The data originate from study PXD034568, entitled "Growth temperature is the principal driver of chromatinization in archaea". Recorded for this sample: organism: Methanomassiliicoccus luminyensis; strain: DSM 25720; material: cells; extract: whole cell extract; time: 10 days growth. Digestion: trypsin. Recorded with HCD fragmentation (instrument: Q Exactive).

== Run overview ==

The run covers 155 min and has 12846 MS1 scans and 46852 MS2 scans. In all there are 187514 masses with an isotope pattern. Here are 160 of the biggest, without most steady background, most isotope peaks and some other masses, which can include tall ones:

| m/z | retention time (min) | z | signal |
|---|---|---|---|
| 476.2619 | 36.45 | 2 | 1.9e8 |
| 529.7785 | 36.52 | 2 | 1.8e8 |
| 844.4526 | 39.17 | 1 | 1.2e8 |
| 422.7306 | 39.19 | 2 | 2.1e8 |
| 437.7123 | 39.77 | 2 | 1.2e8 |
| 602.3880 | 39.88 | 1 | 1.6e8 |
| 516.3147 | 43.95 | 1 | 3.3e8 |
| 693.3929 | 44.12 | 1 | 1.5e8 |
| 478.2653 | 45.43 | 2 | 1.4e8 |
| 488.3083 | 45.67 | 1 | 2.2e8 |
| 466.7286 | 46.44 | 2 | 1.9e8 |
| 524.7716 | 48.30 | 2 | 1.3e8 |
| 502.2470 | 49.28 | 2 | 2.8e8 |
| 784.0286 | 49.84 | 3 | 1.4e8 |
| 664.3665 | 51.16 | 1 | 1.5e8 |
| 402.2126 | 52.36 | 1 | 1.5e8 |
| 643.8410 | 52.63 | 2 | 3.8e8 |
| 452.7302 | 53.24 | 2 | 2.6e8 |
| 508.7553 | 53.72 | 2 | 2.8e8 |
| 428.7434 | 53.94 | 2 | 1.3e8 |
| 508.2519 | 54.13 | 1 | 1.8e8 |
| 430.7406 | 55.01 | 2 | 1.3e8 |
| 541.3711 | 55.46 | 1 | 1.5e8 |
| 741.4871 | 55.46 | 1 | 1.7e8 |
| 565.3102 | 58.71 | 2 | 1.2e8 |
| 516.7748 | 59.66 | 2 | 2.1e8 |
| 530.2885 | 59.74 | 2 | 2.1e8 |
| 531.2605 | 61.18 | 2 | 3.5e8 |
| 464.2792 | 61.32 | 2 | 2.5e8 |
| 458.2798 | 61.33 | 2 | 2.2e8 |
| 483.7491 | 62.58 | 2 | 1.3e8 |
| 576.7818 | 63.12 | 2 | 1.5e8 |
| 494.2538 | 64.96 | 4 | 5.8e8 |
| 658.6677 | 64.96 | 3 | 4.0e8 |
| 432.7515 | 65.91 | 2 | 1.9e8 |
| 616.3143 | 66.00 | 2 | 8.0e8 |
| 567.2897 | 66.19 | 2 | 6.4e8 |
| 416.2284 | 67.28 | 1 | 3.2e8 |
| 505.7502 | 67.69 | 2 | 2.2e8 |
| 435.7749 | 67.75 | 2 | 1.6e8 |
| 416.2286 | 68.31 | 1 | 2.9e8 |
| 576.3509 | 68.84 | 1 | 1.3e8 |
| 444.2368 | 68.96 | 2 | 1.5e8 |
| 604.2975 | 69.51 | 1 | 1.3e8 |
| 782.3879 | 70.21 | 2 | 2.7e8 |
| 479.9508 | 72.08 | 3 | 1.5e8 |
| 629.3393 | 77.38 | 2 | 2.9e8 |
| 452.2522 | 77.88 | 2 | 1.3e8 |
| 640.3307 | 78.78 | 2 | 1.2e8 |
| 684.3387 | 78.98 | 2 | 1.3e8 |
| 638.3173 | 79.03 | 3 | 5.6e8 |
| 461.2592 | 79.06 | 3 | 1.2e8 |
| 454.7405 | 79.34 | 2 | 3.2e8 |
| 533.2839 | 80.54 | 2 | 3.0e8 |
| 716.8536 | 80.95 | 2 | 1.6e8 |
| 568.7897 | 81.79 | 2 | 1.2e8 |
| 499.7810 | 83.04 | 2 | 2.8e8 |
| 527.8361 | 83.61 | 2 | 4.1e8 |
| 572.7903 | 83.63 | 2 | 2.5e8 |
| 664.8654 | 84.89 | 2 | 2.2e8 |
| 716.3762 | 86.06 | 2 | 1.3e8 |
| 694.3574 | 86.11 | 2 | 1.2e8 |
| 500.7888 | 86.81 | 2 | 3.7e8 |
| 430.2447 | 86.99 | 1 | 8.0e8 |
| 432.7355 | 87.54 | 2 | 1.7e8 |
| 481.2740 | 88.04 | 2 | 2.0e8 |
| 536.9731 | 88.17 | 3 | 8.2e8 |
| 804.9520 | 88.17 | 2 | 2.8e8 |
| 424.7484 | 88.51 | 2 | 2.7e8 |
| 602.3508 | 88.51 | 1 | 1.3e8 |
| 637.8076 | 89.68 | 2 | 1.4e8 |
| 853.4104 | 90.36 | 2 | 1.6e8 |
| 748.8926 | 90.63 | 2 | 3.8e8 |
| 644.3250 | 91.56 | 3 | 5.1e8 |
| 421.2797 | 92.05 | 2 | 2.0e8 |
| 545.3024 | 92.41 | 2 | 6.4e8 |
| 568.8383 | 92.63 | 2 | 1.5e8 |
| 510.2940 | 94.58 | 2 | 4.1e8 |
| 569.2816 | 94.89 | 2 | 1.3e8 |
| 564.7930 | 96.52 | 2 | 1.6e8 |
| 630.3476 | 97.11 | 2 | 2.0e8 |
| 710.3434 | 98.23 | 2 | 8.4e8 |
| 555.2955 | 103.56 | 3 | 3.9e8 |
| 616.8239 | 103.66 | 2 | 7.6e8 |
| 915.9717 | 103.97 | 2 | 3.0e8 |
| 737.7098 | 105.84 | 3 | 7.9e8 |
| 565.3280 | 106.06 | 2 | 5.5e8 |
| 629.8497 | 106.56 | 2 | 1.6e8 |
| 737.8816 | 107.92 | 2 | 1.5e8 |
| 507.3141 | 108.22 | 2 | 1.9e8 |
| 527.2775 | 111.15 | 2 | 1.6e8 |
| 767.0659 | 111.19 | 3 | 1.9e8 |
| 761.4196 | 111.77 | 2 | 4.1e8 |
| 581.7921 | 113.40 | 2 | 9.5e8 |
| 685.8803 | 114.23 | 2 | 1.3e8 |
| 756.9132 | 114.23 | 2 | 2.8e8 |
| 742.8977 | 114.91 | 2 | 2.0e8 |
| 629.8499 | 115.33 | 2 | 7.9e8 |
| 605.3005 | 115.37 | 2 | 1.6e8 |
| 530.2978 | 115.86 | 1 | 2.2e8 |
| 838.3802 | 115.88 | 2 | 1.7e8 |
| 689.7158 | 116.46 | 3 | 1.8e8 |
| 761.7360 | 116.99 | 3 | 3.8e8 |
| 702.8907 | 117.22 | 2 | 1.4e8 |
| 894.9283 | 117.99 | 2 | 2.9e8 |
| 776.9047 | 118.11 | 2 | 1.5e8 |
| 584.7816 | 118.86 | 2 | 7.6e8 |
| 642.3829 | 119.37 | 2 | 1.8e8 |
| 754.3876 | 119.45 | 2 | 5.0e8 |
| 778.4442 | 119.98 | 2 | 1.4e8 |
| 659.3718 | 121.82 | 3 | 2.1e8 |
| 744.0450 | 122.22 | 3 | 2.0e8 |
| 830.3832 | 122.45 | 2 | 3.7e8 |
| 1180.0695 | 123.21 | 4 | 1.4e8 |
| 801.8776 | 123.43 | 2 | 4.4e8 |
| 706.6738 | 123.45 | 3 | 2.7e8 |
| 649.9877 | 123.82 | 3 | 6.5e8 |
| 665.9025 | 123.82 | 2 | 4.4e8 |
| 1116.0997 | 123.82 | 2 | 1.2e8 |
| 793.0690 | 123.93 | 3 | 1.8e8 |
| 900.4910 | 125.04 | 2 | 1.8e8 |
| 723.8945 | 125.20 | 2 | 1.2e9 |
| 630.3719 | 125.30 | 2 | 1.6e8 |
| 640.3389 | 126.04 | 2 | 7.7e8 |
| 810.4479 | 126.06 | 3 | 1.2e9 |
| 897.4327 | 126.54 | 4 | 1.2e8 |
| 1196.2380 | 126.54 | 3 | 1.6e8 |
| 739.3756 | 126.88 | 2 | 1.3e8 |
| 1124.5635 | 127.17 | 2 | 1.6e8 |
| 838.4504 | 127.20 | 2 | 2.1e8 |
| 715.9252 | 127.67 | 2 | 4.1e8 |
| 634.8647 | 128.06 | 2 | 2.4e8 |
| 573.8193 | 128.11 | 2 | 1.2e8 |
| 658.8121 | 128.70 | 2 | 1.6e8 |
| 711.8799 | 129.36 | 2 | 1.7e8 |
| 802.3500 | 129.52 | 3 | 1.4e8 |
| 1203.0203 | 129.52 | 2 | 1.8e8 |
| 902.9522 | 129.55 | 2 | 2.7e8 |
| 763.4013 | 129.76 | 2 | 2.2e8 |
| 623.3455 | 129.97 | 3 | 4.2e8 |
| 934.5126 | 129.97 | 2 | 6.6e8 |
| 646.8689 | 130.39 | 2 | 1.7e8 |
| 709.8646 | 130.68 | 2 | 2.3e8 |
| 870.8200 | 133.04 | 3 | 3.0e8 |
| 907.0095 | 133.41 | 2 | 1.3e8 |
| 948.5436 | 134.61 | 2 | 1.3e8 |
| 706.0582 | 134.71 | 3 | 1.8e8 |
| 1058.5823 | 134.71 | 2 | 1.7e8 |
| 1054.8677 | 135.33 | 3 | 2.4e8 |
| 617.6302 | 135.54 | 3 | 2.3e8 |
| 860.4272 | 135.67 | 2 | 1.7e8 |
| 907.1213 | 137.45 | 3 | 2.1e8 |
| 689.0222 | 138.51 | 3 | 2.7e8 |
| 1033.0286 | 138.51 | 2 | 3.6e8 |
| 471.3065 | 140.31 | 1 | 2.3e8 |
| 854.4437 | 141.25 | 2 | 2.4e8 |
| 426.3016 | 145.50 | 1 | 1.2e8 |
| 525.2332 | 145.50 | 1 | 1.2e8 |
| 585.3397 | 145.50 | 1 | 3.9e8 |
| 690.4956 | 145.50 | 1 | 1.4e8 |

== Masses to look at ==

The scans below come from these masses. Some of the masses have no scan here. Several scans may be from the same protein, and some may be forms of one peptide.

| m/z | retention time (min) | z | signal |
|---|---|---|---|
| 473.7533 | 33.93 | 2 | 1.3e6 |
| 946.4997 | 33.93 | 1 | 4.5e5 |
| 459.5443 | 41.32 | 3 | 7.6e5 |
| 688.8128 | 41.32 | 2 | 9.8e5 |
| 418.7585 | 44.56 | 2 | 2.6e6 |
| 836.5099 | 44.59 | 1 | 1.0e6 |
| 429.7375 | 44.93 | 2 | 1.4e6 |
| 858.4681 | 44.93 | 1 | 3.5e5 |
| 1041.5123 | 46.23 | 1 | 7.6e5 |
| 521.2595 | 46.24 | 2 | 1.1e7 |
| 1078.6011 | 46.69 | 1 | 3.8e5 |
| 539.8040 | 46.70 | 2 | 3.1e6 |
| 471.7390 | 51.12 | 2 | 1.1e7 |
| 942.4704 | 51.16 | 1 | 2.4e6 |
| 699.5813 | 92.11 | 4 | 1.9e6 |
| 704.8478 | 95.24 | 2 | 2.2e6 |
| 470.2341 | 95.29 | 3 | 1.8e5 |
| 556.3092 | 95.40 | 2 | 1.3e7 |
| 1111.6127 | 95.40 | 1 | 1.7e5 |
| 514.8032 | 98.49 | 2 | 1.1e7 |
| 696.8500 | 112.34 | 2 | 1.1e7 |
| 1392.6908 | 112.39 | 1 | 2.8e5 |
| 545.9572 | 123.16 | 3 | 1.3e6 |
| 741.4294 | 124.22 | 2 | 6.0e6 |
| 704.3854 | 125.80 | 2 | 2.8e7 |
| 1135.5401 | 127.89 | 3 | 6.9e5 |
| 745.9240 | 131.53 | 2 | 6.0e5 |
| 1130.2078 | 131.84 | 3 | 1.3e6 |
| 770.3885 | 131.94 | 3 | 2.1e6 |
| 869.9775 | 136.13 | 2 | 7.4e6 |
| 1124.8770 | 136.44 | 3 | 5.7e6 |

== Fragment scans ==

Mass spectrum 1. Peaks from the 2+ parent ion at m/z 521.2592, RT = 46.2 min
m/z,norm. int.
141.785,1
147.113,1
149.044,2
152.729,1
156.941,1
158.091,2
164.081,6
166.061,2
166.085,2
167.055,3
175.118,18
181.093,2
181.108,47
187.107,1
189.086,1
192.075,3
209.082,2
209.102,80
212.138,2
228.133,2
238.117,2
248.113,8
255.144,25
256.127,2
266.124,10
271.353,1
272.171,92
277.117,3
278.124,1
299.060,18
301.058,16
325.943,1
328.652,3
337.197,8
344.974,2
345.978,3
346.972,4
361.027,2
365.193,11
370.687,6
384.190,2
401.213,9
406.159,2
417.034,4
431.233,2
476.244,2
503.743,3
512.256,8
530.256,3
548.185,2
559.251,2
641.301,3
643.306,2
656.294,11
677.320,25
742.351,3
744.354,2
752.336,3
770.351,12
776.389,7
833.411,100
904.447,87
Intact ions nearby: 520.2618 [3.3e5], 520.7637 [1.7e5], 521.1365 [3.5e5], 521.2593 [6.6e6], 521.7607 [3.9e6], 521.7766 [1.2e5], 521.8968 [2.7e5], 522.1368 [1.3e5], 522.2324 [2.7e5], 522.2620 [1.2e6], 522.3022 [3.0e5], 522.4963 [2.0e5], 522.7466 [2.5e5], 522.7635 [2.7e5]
Assigned peaks: 158.091 y1-NH3, 175.118 y1, 181.108 a2, 209.102 b2, 228.133 internal-AGV, 248.113 b3-H2O, 255.144 y2-NH3, 266.124 b3, 272.171 y2, 277.117 internal-FE, 337.197 a4, 365.193 b4, 384.190 y3-NH3, 401.213 y3, 406.159 internal-FEE, 512.256 b5, 530.256 y4, 641.301 b6, 677.320 y5, 752.336 b7-H2O, 776.389 y6, 833.411 y7, 904.447 y8
Leading candidate: HAGVFEEPR
Estimated confidence: very high
From: CoB--CoM heterodisulfide reductase (MMINT_01020, R9T447, Methanomassiliicoccus intestinalis)

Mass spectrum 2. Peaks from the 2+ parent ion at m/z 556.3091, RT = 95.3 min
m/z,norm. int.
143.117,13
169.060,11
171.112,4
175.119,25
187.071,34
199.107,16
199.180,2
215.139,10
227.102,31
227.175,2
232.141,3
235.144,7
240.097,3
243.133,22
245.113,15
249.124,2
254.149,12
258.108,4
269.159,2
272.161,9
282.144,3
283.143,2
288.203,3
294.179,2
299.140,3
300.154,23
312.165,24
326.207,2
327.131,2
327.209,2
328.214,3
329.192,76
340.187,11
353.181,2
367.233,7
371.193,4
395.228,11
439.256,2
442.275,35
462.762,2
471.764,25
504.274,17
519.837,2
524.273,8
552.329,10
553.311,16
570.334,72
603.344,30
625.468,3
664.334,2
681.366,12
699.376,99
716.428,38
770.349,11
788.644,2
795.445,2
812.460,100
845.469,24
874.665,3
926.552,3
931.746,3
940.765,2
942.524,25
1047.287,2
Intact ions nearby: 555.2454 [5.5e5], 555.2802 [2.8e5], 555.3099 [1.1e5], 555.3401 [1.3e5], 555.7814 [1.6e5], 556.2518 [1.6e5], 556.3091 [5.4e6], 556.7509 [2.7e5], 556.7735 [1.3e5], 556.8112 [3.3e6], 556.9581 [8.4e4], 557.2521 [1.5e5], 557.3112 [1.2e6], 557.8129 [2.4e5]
Assigned peaks: 143.117 internal-GI-CO, 169.060 b2-H2O, 171.112 internal-GI, 175.119 y1, 187.071 b2, 199.180 internal-IL-CO, 215.139 internal-LE-CO, 227.175 internal-IL, 232.141 y2, 240.097 internal-EQ-H2O, 243.133 internal-LE, 258.108 internal-EQ, 272.161 a3, 282.144 b3-H2O, 300.154 b3, 312.165 y3-NH3, 329.192 y3, 353.181 internal-LEQ-H2O, 371.193 internal-LEQ, 395.228 b4-H2O, 442.275 y4, 524.273 b5-H2O, 553.311 y5-NH3, 570.334 y5, 681.366 y6-H2O, 699.376 y6, 812.460 y7
Leading candidate: EGILEQLPGR
Estimated confidence: very high
From: DNA-directed RNA polymerase subunit Rpo1N (rpo1N, R9TC03, Methanomassiliicoccus intestinalis)

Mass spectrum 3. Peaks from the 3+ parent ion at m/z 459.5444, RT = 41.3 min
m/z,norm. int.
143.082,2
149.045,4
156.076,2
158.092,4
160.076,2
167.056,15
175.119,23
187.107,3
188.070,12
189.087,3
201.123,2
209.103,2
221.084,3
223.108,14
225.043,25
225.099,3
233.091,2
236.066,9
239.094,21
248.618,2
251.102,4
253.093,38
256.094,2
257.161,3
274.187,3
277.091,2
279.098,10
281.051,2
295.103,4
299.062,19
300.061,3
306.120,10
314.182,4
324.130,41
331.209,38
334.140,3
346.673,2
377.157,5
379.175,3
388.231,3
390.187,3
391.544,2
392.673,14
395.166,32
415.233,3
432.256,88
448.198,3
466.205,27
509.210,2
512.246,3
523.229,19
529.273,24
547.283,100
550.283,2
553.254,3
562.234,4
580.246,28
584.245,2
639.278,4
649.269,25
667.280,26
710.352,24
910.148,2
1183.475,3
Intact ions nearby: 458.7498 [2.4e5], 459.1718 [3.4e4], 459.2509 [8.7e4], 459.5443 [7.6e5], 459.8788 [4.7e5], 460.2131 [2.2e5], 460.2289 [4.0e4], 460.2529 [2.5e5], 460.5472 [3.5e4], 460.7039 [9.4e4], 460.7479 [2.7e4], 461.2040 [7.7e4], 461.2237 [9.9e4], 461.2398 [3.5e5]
Assigned peaks: 143.082 internal-AA, 158.092 y1-NH3, 175.119 y1, 209.103 internal-HA, 223.108 internal-SY-CO, 225.099 a2, 233.091 internal-SY-H2O, 251.102 internal-SY, 253.093 b2, 257.161 y2-NH3, 274.187 y2, 279.098 internal-YD, 306.120 b3-H2O, 314.182 y3-NH3, 324.130 b3, 331.209 y3, 334.140 b8^2, 346.673 y6-H2O^2, 377.157 b4-H2O, 390.187 y7-H2O^2, 395.166 b4, 415.233 y4-NH3, 432.256 y4, 448.198 b5-H2O, 466.205 b5, 523.229 b6, 529.273 y5-H2O, 547.283 y5, 562.234 b7-H2O, 580.246 b7, 649.269 b8-H2O, 667.280 b8, 710.352 y6
Leading candidate: DHAAAGGSYDTGVR
Estimated confidence: very high
From: Lysine--tRNA ligase (lysK, R9TB33, Methanomassiliicoccus intestinalis)

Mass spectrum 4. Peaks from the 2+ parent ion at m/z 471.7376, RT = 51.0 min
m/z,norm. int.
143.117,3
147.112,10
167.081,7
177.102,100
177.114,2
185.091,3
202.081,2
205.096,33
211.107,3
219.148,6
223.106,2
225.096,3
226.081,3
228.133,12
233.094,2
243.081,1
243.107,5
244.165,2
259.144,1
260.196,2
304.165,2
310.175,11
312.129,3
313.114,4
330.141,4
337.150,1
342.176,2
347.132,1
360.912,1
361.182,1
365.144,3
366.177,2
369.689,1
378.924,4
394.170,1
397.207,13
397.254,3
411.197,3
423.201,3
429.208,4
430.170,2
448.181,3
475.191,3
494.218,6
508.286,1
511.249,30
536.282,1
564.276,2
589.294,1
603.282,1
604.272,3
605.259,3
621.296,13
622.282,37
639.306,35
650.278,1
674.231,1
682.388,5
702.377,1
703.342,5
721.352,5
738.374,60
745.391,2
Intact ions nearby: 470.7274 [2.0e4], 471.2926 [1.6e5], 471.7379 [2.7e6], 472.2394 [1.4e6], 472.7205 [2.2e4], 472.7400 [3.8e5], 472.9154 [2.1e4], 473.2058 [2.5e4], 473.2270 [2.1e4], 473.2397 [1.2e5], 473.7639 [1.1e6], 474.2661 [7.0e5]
Assigned peaks: 147.112 y1, 177.102 a2, 202.081 internal-NS, 205.096 b2, 228.133 internal-VQ, 243.107 internal-QN, 304.165 b3, 310.175 y2, 312.129 internal-QNS-H2O, 330.141 internal-QNS, 342.176 internal-VQN, 347.132 internal-NSY-H2O, 361.182 y6-NH3^2, 365.144 internal-NSY, 369.689 y6^2, 397.207 y3, 429.208 internal-VQNS, 494.218 y4-NH3, 511.249 y4, 621.296 y5-H2O, 622.282 y5-NH3, 639.306 y5, 721.352 y6-NH3, 738.374 y6
Leading candidate: GFVQNSYK
Estimated confidence: very high
From: DNA-directed RNA polymerase subunit Rpo1N (rpo1N, R9TC03, Methanomassiliicoccus intestinalis)

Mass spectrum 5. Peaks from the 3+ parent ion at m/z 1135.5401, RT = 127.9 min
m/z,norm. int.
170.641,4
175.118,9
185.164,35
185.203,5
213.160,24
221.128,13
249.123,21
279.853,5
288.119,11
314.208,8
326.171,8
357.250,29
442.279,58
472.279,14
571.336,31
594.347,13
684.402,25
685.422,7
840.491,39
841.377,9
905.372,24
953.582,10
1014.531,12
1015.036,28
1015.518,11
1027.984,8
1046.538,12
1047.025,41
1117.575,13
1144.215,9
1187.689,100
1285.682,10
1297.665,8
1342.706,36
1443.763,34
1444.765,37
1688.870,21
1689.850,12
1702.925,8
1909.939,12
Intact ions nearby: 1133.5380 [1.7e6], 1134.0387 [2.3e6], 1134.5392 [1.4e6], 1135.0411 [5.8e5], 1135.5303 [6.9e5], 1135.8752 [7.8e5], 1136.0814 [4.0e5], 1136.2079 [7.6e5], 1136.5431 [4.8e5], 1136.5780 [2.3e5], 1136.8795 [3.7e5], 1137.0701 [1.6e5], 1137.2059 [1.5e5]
Assigned peaks: 175.118 y1, 185.164 a2, 213.160 b2, 288.119 internal-TAD, 314.208 b3, 326.171 internal-PID, 442.279 y4, 594.347 y11^2, 684.402 y6, 840.491 y8, 953.582 y9, 1014.531 y19-CH4SO^2, 1015.036 y19-CH4SO^2 M+1, 1046.538 y19^2, 1187.689 y11, 1285.682 y12-NH3
Leading candidate: VITADTYDDDGFPIDM[Oxidation]GLM[Oxidation]DPHLGVIEPGLR
Estimated confidence: high
From: DNA-directed RNA polymerase subunit Rpo1N (rpo1N, R9TC03, Methanomassiliicoccus intestinalis)

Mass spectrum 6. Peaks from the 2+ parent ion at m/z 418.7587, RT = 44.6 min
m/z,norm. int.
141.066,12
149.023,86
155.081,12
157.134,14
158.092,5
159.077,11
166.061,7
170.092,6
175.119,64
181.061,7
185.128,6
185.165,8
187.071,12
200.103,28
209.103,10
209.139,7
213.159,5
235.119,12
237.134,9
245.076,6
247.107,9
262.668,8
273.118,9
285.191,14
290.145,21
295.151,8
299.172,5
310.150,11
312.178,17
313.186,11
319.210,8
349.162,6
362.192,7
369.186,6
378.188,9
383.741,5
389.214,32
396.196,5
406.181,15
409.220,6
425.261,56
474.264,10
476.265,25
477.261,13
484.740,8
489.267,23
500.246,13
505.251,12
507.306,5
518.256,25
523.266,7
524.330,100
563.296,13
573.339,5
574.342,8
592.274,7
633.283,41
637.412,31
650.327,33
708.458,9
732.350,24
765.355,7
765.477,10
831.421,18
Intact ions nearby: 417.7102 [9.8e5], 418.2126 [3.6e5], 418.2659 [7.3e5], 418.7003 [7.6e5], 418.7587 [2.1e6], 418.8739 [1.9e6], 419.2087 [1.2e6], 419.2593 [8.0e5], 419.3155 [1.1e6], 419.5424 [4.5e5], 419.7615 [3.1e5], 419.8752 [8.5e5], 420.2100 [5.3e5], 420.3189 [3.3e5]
Assigned peaks: 158.092 y1-NH3, 175.119 y1, 200.103 b3, 262.668 y4^2, 285.191 a4, 295.151 y2-NH3, 312.178 y2, 313.186 b4, 319.210 y5^2, 425.261 y3, 507.306 y4-NH3, 524.330 y4, 637.412 y5, 765.477 y7
Leading candidate: AGAIVLHR
Estimated confidence: very high
From: CoB--CoM heterodisulfide reductase (MMINT_01020, R9T447, Methanomassiliicoccus intestinalis)

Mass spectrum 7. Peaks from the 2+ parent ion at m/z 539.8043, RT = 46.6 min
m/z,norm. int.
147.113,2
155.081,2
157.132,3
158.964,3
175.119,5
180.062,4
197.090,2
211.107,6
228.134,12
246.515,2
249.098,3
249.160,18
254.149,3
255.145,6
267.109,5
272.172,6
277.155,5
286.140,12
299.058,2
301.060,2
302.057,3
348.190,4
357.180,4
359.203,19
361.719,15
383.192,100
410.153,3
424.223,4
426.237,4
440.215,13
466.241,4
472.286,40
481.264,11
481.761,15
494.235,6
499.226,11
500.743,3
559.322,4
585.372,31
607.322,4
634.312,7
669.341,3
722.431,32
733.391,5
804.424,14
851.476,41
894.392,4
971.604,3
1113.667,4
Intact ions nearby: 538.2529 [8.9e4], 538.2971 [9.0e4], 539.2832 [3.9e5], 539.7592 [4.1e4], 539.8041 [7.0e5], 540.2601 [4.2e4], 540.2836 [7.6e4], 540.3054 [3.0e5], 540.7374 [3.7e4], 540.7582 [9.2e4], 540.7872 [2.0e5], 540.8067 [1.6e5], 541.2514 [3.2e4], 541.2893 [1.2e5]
Assigned peaks: 175.119 y1, 211.107 b2-NH3, 228.134 b2, 249.098 internal-EH-H2O, 255.145 y2-NH3, 267.109 internal-EH, 272.172 y2, 357.180 b3, 359.203 y3, 361.719 y6^2, 426.237 y7^2, 466.241 a4, 472.286 y4, 481.264 y8-H2O^2, 481.761 y8-NH3^2, 494.235 b4, 585.372 y5, 607.322 b5, 722.431 y6, 851.476 y7
Leading candidate: VQEHILSPR
Estimated confidence: very high
From: DNA-directed RNA polymerase subunit Rpo1N (rpo1N, R9TC03, Methanomassiliicoccus intestinalis)

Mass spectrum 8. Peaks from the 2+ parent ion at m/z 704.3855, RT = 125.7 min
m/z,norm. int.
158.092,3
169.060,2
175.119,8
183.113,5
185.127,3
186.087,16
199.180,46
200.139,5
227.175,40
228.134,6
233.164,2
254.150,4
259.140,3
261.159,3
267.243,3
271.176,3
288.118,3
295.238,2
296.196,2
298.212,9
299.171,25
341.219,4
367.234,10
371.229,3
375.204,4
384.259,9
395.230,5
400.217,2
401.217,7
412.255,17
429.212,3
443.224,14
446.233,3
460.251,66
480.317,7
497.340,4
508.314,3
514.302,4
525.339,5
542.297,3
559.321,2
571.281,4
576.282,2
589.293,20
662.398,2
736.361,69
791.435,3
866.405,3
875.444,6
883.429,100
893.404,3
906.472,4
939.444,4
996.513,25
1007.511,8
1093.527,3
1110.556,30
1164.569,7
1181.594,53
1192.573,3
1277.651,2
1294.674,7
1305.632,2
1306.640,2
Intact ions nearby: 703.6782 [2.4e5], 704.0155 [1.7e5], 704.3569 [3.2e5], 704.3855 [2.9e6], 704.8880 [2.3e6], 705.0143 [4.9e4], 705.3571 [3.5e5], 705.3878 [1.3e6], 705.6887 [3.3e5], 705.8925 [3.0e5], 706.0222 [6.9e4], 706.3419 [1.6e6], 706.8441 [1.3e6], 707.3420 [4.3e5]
Assigned peaks: 158.092 y1-NH3, 175.119 y1, 185.127 internal-LA, 186.087 internal-AN, 199.180 a2, 200.139 internal-NL-CO, 227.175 b2, 228.134 internal-NL, 233.164 internal-LF-CO, 259.140 y2-NH3, 261.159 internal-LF, 298.212 b3, 299.171 internal-LAN, 375.204 internal-NLF, 384.259 a4, 395.230 b4-NH3, 412.255 b4, 443.224 y4-NH3, 460.251 y4, 508.314 b5-NH3, 525.339 b5, 571.281 y5-H2O, 589.293 y5, 736.361 y6, 866.405 y7-NH3, 883.429 y7, 996.513 y8, 1093.527 y9-NH3, 1110.556 y9, 1164.569 y10-NH3, 1181.594 y10, 1277.651 y11-NH3, 1294.674 y11
Leading candidate: ILANLFFEPSTR
Estimated confidence: very high
From: Aspartate carbamoyltransferase (pyrB, R9T967, Methanomassiliicoccus intestinalis)

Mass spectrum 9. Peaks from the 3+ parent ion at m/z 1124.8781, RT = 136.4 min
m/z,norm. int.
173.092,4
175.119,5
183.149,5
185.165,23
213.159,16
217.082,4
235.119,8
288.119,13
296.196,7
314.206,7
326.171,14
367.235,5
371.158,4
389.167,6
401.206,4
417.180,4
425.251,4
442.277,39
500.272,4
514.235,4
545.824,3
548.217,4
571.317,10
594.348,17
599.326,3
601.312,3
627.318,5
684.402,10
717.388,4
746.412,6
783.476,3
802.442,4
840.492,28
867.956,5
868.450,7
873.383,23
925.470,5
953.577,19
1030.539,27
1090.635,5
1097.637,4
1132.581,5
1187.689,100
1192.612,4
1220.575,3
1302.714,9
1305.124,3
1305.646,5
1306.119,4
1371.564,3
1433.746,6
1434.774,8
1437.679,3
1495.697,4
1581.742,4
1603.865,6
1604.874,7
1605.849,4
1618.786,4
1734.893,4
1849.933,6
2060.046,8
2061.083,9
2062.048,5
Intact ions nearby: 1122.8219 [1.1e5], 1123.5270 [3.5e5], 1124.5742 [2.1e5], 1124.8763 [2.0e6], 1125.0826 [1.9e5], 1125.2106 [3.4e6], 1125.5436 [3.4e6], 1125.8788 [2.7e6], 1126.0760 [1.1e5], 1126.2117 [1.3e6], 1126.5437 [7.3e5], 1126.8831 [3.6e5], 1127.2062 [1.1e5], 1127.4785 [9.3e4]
Relative to scan 5, this peptide measures about 31.99 Da lighter. The peaks in common include scan 5's b3, y1, y4, y6, y8, y9, y11 and y11^2. Shifted by that mass, divided by the ion's charge: that scan's y19^2 to 1030.539.
Assigned peaks: 173.092 internal-TA, 175.119 y1, 185.165 a2, 213.159 b2, 217.082 internal-DT, 235.119 internal-PH, 288.119 internal-TAD, 296.196 b3-H2O, 314.206 b3, 326.171 internal-PID, 367.235 b4-H2O, 389.167 internal-TADT, 401.206 internal-ITAD, 417.180 internal-IDMG, 425.251 y4-NH3, 442.277 y4, 500.272 b5, 514.235 internal-PIDMG, 545.824 y10^2, 571.317 y5, 594.348 y11^2, 601.312 b6, 627.318 internal-PIDMGL, 684.402 y6, 717.388 y13^2, 783.476 y7, 802.442 y15^2, 840.492 y8, 867.956 y16^2, 868.450 y16^2 M+1, 925.470 y17^2, 953.577 y9, 1030.539 y19^2, 1090.635 y10, 1132.581 y21^2, 1187.689 y11, 1302.714 y12, 1305.124 y24^2, 1433.746 y13, 1603.865 y15, 1604.874 y15 M+1, 1734.893 y16, 1849.933 y17, 2060.046 y19
Leading candidate: VITADTYDDDGFPIDMGLMDPHLGVIEPGLR
Estimated confidence: very high
From: DNA-directed RNA polymerase subunit Rpo1N (rpo1N, R9TC03, Methanomassiliicoccus intestinalis)

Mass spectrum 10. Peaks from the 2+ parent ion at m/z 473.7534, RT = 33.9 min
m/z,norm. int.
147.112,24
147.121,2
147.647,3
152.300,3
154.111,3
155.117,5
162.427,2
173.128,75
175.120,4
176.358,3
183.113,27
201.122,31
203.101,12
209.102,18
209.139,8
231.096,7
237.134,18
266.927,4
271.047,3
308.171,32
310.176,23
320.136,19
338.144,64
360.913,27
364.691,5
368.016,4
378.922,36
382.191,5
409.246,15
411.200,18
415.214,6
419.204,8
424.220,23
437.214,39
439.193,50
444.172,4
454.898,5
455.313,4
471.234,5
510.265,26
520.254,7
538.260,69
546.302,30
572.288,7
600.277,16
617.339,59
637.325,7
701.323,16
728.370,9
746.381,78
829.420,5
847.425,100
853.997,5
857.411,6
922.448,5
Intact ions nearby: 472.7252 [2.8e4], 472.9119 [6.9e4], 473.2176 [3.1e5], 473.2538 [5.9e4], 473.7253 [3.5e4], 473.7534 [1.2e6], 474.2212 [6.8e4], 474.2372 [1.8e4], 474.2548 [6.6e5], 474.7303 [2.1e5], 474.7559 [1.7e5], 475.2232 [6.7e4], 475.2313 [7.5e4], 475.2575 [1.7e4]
Assigned peaks: 147.112 y1, 173.128 a2, 183.113 b2-H2O, 201.122 b2, 203.101 internal-TE-CO, 209.102 internal-AH, 209.139 internal-HV-CO, 231.096 internal-TE, 237.134 internal-HV, 308.171 internal-AHV, 310.176 y2, 320.136 internal-EAH-H2O, 338.144 internal-EAH, 364.691 y6-H2O^2, 409.246 y3, 415.214 y7-H2O^2, 424.220 y7^2, 437.214 internal-EAHV, 439.193 internal-TEAH, 471.234 internal-AHVY, 510.265 a5, 520.254 b5-H2O, 538.260 b5, 546.302 y4, 617.339 y5, 637.325 b6, 728.370 y6-H2O, 746.381 y6, 829.420 y7-H2O, 847.425 y7
Leading candidate: VTEAHVYK
Estimated confidence: very high
From: ORC1-type DNA replication protein (cdc6, R9T4F2, Methanomassiliicoccus intestinalis)

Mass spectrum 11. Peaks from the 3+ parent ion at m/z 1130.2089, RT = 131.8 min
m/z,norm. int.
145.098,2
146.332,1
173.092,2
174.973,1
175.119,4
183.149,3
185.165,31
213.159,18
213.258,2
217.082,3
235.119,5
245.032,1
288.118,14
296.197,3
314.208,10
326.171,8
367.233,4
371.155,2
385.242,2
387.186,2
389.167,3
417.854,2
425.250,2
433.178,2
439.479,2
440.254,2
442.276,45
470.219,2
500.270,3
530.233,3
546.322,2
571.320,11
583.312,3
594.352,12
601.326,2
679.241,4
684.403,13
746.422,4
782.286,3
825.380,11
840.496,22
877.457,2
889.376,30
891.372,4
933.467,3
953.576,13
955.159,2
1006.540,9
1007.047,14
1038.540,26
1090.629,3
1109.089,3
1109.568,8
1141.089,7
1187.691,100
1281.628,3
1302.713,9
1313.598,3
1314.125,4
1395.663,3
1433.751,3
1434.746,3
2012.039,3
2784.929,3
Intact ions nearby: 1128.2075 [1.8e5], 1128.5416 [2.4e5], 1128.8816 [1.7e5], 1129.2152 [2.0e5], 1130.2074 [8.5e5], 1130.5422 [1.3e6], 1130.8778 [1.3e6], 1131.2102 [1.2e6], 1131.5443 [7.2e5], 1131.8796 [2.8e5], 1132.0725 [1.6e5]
Relative to scan 5, the neutral mass is about 15.99 Da lighter. Recurring here: that scan's b3, y1, y4, y6, y8, y9, y11 and y11^2. Moved by the same mass, divided by the ion's charge: scan 5's y19^2 to 1038.540.
Assigned peaks: 145.098 internal-TA-CO, 173.092 internal-TA, 175.119 y1, 185.165 a2, 213.159 b2, 217.082 internal-DT, 235.119 internal-PH, 288.118 internal-TAD, 296.197 b3-H2O, 314.208 b3, 326.171 internal-PID, 367.233 b4-H2O, 385.242 b4, 389.167 internal-TADT, 425.250 y4-NH3, 433.178 internal-IDM[Oxidation]G, 442.276 y4, 500.270 b5, 571.320 y5, 583.312 b6-H2O, 594.352 y11^2, 601.326 b6, 684.403 y6, 840.496 y8, 933.467 y17^2, 953.576 y9, 1006.540 y19-CH4SO^2, 1007.047 y19-CH4SO^2 M+1, 1038.540 y19^2, 1090.629 y10, 1187.691 y11, 1302.713 y12, 1433.751 y13, 1434.746 y13 M+1
Leading candidate: VITADTYDDDGFPIDM[Oxidation]GLMDPHLGVIEPGLR
Estimated confidence: high
From: DNA-directed RNA polymerase subunit Rpo1N (rpo1N, R9TC03, Methanomassiliicoccus intestinalis)

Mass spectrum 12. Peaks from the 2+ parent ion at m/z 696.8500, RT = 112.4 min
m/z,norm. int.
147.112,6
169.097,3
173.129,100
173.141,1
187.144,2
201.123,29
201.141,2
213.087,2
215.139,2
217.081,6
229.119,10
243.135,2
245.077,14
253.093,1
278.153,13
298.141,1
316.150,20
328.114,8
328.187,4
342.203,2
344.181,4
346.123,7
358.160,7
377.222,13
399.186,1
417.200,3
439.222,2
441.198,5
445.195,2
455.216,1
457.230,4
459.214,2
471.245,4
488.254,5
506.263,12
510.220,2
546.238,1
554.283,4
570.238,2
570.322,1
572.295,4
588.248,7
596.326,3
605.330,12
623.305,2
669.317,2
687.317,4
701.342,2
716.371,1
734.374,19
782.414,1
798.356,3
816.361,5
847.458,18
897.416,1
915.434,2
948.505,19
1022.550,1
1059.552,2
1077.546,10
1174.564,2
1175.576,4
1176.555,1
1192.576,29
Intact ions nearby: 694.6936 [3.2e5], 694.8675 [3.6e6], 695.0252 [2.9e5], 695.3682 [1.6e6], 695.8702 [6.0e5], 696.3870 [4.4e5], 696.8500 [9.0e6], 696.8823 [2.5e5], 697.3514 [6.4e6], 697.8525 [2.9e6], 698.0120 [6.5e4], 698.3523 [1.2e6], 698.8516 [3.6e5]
Assigned peaks: 147.112 y1, 173.129 a2, 187.144 internal-TL-CO, 201.123 b2, 215.139 internal-TL, 217.081 internal-DE-CO, 229.119 internal-LD, 243.135 internal-LE, 245.077 internal-DE, 278.153 y2, 298.141 b3-H2O, 316.150 b3, 328.114 internal-DET-H2O, 328.187 internal-VEV, 342.203 internal-LEV, 344.181 internal-ETL, 346.123 internal-DET, 358.160 internal-LDE, 377.222 y3, 417.200 a4, 445.195 b4, 457.230 internal-EVEV, 471.245 internal-LEVE, 488.254 y4-H2O, 506.263 y4, 546.238 b5, 605.330 y5, 734.374 y6, 847.458 y7, 948.505 y8, 1077.546 y9, 1174.564 y10-H2O, 1192.576 y10
Leading candidate: SLDETLEVEVMK
Estimated confidence: very high
From: DNA-directed RNA polymerase subunit Rpo1N (rpo1N, R9TC03, Methanomassiliicoccus intestinalis)

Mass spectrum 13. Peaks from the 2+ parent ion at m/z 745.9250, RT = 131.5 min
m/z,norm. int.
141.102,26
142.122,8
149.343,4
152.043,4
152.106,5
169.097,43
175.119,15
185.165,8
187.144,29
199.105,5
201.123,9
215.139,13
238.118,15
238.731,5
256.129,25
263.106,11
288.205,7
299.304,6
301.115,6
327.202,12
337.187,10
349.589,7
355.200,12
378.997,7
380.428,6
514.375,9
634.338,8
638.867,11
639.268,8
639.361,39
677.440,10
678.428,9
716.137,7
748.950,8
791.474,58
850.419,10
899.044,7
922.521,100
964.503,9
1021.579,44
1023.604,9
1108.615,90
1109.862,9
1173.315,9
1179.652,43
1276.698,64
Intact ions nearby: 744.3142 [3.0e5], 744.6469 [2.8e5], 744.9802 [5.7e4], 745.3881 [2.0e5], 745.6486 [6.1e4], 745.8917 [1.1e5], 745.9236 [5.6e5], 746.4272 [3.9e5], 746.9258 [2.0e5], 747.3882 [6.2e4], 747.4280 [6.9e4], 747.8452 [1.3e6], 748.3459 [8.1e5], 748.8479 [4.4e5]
Assigned peaks: 141.102 internal-PA-CO, 169.097 internal-PA, 175.119 y1, 187.144 a2, 215.139 b2, 288.205 y2, 514.375 y4, 638.867 y11^2, 677.440 y5, 791.474 y6, 1108.615 y9, 1179.652 y10, 1276.698 y11
Leading candidate: ITPAAVM[Oxidation]NYIILR
Estimated confidence: very high
From: Lysine--tRNA ligase (lysK, R9TB33, Methanomassiliicoccus intestinalis)

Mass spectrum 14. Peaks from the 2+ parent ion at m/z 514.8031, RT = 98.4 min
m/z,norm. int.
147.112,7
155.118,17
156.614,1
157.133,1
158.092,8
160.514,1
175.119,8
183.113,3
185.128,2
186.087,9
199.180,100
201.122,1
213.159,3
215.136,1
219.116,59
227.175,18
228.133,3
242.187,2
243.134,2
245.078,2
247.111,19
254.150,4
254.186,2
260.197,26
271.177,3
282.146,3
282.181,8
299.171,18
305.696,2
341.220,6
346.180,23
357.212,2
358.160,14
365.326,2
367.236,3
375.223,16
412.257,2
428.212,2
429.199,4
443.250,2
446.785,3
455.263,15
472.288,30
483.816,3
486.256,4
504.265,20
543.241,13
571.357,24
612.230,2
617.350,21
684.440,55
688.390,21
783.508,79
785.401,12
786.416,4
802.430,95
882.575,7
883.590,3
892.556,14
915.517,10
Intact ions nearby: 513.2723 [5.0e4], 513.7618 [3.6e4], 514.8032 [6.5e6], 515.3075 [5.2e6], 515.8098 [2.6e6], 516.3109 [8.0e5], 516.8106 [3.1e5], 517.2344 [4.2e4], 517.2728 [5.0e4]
Assigned peaks: 147.112 y1, 157.133 internal-AL-CO, 158.092 internal-NA-CO, 185.128 internal-AL, 186.087 internal-NA, 199.180 a2, 227.175 b2, 228.133 internal-IN, 242.187 y2-H2O, 243.134 internal-LE, 245.078 internal-ED, 260.197 y2, 299.171 internal-INA, 341.220 b3, 357.212 y3-H2O, 358.160 internal-LED, 375.223 y3, 412.257 b4, 428.212 internal-NALE, 429.199 internal-ALED, 486.256 y4-H2O, 504.265 y4, 617.350 y5, 688.390 y6, 785.401 y7-NH3, 802.430 y7, 915.517 y8
Leading candidate: LINALEDLK
Estimated confidence: very high
From: DNA-directed RNA polymerase subunit Rpo1N (rpo1N, R9TC03, Methanomassiliicoccus intestinalis)

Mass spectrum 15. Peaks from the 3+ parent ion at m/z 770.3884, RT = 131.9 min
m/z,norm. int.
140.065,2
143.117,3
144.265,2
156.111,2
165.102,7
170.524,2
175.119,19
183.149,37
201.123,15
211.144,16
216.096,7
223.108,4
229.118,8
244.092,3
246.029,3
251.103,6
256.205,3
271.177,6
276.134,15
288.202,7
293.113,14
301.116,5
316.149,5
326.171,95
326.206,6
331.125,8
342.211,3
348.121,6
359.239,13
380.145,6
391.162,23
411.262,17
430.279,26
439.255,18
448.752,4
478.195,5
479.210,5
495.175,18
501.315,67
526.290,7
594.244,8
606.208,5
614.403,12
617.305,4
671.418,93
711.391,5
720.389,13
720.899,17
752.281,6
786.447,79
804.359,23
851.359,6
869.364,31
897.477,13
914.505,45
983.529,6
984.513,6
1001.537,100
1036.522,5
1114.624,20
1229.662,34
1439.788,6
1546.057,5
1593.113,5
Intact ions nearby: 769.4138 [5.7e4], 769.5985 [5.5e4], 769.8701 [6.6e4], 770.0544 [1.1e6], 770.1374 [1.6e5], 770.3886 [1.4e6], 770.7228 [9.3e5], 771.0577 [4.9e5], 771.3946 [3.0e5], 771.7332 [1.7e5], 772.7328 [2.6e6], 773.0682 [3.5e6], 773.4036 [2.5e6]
Assigned peaks: none
Leading candidate: not identified

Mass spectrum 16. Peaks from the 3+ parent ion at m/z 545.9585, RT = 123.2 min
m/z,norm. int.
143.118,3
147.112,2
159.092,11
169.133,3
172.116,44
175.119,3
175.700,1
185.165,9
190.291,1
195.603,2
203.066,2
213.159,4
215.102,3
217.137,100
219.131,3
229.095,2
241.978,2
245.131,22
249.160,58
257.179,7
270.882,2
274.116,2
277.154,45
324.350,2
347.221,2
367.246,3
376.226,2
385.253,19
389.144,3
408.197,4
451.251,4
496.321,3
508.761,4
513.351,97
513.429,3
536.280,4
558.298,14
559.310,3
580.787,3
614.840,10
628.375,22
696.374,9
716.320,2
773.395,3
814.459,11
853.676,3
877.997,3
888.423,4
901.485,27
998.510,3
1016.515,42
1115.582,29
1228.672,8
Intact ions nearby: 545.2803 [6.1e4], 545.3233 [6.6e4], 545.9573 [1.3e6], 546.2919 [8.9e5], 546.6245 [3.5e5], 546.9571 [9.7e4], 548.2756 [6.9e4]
Assigned peaks: 147.112 y1, 159.092 Imm-W, 185.165 internal-LV-CO, 203.066 internal-DS, 213.159 internal-LV, 215.102 internal-VD, 217.137 a2, 245.131 b2, 249.160 internal-IY-CO, 257.179 y4^2, 274.116 internal-SW, 277.154 internal-IY, 367.246 internal-PLR, 376.226 internal-YLV, 389.144 internal-DSW, 408.197 b3, 451.251 y7^2, 496.321 y4-NH3, 508.761 y8^2, 513.351 y4, 558.298 y9^2, 614.840 y10^2, 628.375 y5, 696.374 y11^2, 814.459 y6, 901.485 y7, 998.510 y8-H2O, 1016.515 y8, 1115.582 y9, 1228.672 y10
Leading candidate: MIYLVDSWDPLRK
Estimated confidence: very high
From: Lysine--tRNA ligase (lysK, R9TB33, Methanomassiliicoccus intestinalis)

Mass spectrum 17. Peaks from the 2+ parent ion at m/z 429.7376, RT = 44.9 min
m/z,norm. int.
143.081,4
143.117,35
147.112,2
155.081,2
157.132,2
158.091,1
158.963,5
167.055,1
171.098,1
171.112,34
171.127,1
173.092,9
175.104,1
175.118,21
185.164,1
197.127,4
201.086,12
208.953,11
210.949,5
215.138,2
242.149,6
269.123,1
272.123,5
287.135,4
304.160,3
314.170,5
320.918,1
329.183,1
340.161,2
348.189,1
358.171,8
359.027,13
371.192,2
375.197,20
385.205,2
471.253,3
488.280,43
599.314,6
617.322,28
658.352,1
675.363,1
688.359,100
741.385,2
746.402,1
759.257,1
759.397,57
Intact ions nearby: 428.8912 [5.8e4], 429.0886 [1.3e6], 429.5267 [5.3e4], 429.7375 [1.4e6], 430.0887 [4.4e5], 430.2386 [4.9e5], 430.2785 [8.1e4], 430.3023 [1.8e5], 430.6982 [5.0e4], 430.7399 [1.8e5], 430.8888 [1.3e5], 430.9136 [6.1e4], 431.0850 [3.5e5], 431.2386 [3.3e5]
Assigned peaks: 143.081 internal-AA, 143.117 a2, 158.091 y1-NH3, 171.112 b2, 173.092 internal-AE-CO, 175.118 y1, 201.086 internal-AE, 242.149 b3, 272.123 internal-AAE, 287.135 y2-NH3, 304.160 y2, 314.170 internal-AEI, 358.171 y3-NH3, 371.192 b4, 375.197 y3, 385.205 internal-AAEI, 471.253 y4-NH3, 488.280 y4, 599.314 y5-H2O, 617.322 y5, 688.359 y6, 741.385 y7-H2O, 759.397 y7
Leading candidate: VAAEIAER
Estimated confidence: very high
From: ORC1-type DNA replication protein (cdc6, R9T4F2, Methanomassiliicoccus intestinalis)

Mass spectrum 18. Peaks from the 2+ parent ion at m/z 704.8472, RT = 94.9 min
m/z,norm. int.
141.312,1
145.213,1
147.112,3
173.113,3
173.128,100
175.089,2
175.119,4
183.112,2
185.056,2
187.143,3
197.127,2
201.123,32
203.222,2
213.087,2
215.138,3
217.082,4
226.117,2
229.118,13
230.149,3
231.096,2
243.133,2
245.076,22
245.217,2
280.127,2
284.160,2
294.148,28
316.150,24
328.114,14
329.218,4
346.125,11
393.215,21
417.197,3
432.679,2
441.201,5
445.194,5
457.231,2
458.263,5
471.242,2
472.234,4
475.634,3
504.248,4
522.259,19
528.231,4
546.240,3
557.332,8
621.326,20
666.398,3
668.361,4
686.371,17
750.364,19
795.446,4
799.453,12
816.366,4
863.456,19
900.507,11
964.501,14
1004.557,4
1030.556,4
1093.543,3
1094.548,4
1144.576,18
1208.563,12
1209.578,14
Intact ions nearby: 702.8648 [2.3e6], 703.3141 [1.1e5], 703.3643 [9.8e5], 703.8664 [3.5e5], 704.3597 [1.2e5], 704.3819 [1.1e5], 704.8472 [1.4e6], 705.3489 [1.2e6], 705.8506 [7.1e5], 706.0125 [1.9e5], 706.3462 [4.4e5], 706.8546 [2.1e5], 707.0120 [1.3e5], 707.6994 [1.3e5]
Compared with scan 12, this peptide measures about 15.99 Da heavier. The peaks in common include scan 12's b2, b3, b4, b5 and y1. Shifted by that mass: scan 12's y2 to 294.148, y3 to 393.215, y4 to 522.259, y5 to 621.326, y6 to 750.364.
Assigned peaks: 147.112 y1, 173.128 a2, 183.112 b2-H2O, 187.143 internal-TL-CO, 197.127 internal-TL-H2O, 201.123 b2, 213.087 internal-ET-H2O, 215.138 internal-TL, 217.082 internal-DE-CO, 229.118 internal-LD, 230.149 y2-CH4SO, 231.096 internal-ET, 243.133 internal-LE, 245.076 internal-DE, 294.148 y2, 316.150 b3, 328.114 internal-DET-H2O, 329.218 y3-CH4SO, 346.125 internal-DET, 393.215 y3, 417.197 a4, 445.194 b4, 457.231 internal-EVEV, 458.263 y4-CH4SO, 471.242 internal-LEVE, 504.248 y4-H2O, 522.259 y4, 528.231 b5-H2O, 546.240 b5, 557.332 y5-CH4SO, 621.326 y5, 686.371 y6-CH4SO, 750.364 y6, 799.453 y7-CH4SO, 863.456 y7, 900.507 y8-CH4SO, 964.501 y8, 1093.543 y9, 1094.548 y9 M+1, 1144.576 y10-CH4SO, 1208.563 y10
Leading candidate: SLDETLEVEVM[Oxidation]K
Estimated confidence: very high
From: DNA-directed RNA polymerase subunit Rpo1N (rpo1N, R9TC03, Methanomassiliicoccus intestinalis)

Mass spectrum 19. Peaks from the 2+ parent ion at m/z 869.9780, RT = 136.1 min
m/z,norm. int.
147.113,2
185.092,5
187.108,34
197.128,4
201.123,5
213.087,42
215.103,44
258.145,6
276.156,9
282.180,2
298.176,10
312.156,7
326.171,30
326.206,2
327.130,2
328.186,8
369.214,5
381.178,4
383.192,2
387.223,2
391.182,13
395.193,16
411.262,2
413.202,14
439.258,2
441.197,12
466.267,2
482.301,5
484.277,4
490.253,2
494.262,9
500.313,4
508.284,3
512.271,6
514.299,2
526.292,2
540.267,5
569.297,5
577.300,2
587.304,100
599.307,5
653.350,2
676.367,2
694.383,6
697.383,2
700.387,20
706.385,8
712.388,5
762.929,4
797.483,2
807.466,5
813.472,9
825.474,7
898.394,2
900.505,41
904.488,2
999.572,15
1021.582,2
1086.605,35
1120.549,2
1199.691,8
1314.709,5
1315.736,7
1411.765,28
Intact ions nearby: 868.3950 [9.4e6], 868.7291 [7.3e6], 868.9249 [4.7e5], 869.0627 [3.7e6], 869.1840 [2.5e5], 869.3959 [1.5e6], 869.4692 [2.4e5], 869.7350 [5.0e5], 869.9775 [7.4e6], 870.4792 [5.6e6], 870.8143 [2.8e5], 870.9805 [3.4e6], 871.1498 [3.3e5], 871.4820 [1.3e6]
Assigned peaks: 147.113 y1, 185.092 internal-PD-CO, 187.108 a2, 197.128 internal-PV, 201.123 internal-IS, 213.087 internal-PD, 215.103 b2, 258.145 y2-H2O, 276.156 y2, 312.156 internal-PVD, 326.171 internal-LPD, 328.186 b3, 387.223 internal-ISVS, 391.182 y3, 411.262 internal-SLLP, 413.202 internal-PDIS, 439.258 internal-LPDI, 441.197 internal-PVDE, 490.253 y4, 512.271 a5, 540.267 b5, 569.297 y5-H2O, 587.304 y5, 599.307 internal-PDISVS, 653.350 b6, 697.383 y13-H2O^2, 700.387 y6, 706.385 y13^2, 762.929 y14^2, 813.472 y7, 900.505 y8, 999.572 y9, 1086.605 y10, 1199.691 y11, 1314.709 y12, 1411.765 y13
Leading candidate: DVLPDISVSLLPVDEK
Estimated confidence: very high
From: Uncharacterized protein (A3207_06865, A0A8J8PGJ4, Candidatus Methanomassiliicoccus)

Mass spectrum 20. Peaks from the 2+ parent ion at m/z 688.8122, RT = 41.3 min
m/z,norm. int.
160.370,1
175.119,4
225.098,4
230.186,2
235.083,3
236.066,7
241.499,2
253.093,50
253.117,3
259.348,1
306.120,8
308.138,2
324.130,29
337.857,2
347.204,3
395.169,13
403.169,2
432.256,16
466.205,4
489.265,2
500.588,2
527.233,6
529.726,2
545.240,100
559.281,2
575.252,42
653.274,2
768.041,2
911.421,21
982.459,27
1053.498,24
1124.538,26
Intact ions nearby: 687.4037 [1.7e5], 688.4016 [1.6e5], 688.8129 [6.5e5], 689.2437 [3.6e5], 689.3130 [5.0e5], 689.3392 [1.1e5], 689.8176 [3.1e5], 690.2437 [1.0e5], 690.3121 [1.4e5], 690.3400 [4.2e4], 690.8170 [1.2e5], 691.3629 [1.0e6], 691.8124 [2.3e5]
Same neutral mass as scan 3, at another charge and at about the same time. Recurring here: that scan's b2, b3, b4, b5, y1 and y4.
Assigned peaks: 175.119 y1, 225.098 a2, 235.083 b2-H2O, 253.093 b2, 306.120 b3-H2O, 324.130 b3, 395.169 b4, 432.256 y4, 466.205 b5, 911.421 y9, 982.459 y10, 1053.498 y11, 1124.538 y12
Leading candidate: DHAAAGGSYDTGVR
Estimated confidence: high
From: Lysine--tRNA ligase (lysK, R9TB33, Methanomassiliicoccus intestinalis)

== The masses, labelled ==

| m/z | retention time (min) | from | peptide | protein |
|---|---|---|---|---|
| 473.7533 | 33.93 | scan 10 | VTEAHVYK | cdc6 |
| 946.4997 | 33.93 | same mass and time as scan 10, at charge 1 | VTEAHVYK | cdc6 |
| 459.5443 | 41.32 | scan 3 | DHAAAGGSYDTGVR | lysK |
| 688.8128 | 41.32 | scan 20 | DHAAAGGSYDTGVR | lysK |
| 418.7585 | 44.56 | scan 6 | AGAIVLHR | CoB--CoM heterodisulfide reductase (R9T447) |
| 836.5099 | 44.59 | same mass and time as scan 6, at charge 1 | AGAIVLHR | CoB--CoM heterodisulfide reductase (R9T447) |
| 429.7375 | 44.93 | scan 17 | VAAEIAER | cdc6 |
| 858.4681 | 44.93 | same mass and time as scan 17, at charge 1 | VAAEIAER | cdc6 |
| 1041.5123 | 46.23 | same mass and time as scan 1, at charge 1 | HAGVFEEPR | CoB--CoM heterodisulfide reductase (R9T447) |
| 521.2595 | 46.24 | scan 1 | HAGVFEEPR | CoB--CoM heterodisulfide reductase (R9T447) |
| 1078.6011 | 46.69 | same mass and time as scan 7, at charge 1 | VQEHILSPR | rpo1N |
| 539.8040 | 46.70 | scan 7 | VQEHILSPR | rpo1N |
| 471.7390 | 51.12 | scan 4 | GFVQNSYK | rpo1N |
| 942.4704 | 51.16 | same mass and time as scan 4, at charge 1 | GFVQNSYK | rpo1N |
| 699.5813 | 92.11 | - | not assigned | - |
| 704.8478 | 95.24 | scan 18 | SLDETLEVEVM[Oxidation]K | rpo1N |
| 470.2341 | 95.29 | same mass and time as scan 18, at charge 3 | SLDETLEVEVM[Oxidation]K | rpo1N |
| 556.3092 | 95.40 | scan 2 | EGILEQLPGR | rpo1N |
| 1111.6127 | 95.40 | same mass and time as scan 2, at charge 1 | EGILEQLPGR | rpo1N |
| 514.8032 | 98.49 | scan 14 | LINALEDLK | rpo1N |
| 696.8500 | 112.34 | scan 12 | SLDETLEVEVMK | rpo1N |
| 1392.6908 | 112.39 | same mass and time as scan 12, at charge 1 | SLDETLEVEVMK | rpo1N |
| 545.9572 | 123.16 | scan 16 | MIYLVDSWDPLRK | lysK |
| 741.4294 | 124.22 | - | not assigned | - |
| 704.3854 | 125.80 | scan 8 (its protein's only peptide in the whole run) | ILANLFFEPSTR | pyrB (rests on one peptide) |
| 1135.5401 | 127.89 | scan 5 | VITADTYDDDGFPIDM[Oxidation]GLM[Oxidation]DPHLGVIEPGLR | rpo1N |
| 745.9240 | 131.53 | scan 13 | ITPAAVM[Oxidation]NYIILR | lysK |
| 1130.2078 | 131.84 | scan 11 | VITADTYDDDGFPIDM[Oxidation]GLMDPHLGVIEPGLR | rpo1N |
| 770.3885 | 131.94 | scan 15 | not assigned | - |
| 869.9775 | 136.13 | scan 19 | DVLPDISVSLLPVDEK | Uncharacterized protein (A0A8J8PGJ4) |
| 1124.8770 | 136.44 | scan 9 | VITADTYDDDGFPIDMGLMDPHLGVIEPGLR | rpo1N |

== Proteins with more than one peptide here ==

- Scans 1 and 6: 2 peptides of CoB--CoM heterodisulfide reductase (MMINT_01020, R9T447, Methanomassiliicoccus intestinalis). These scans cover residues 167-174 and 284-292 of its 393 residues.
- Scans 2, 4, 5, 7, 9, 11, 12, 14 and 18: 6 peptides of DNA-directed RNA polymerase subunit Rpo1N (rpo1N, R9TC03, Methanomassiliicoccus intestinalis). These scans cover residues 30-60, 489-497, 687-708, 786-793 and 829-837 of its 931 residues.
- Scans 3, 13, 16 and 20: 3 peptides of Lysine--tRNA ligase (lysK, R9TB33, Methanomassiliicoccus intestinalis). These scans cover residues 57-69, 232-245 and 288-300 of its 514 residues.
- Scans 10 and 17: 2 peptides of ORC1-type DNA replication protein (cdc6, R9T4F2, Methanomassiliicoccus intestinalis). These scans cover residues 265-272 and 278-285 of its 413 residues.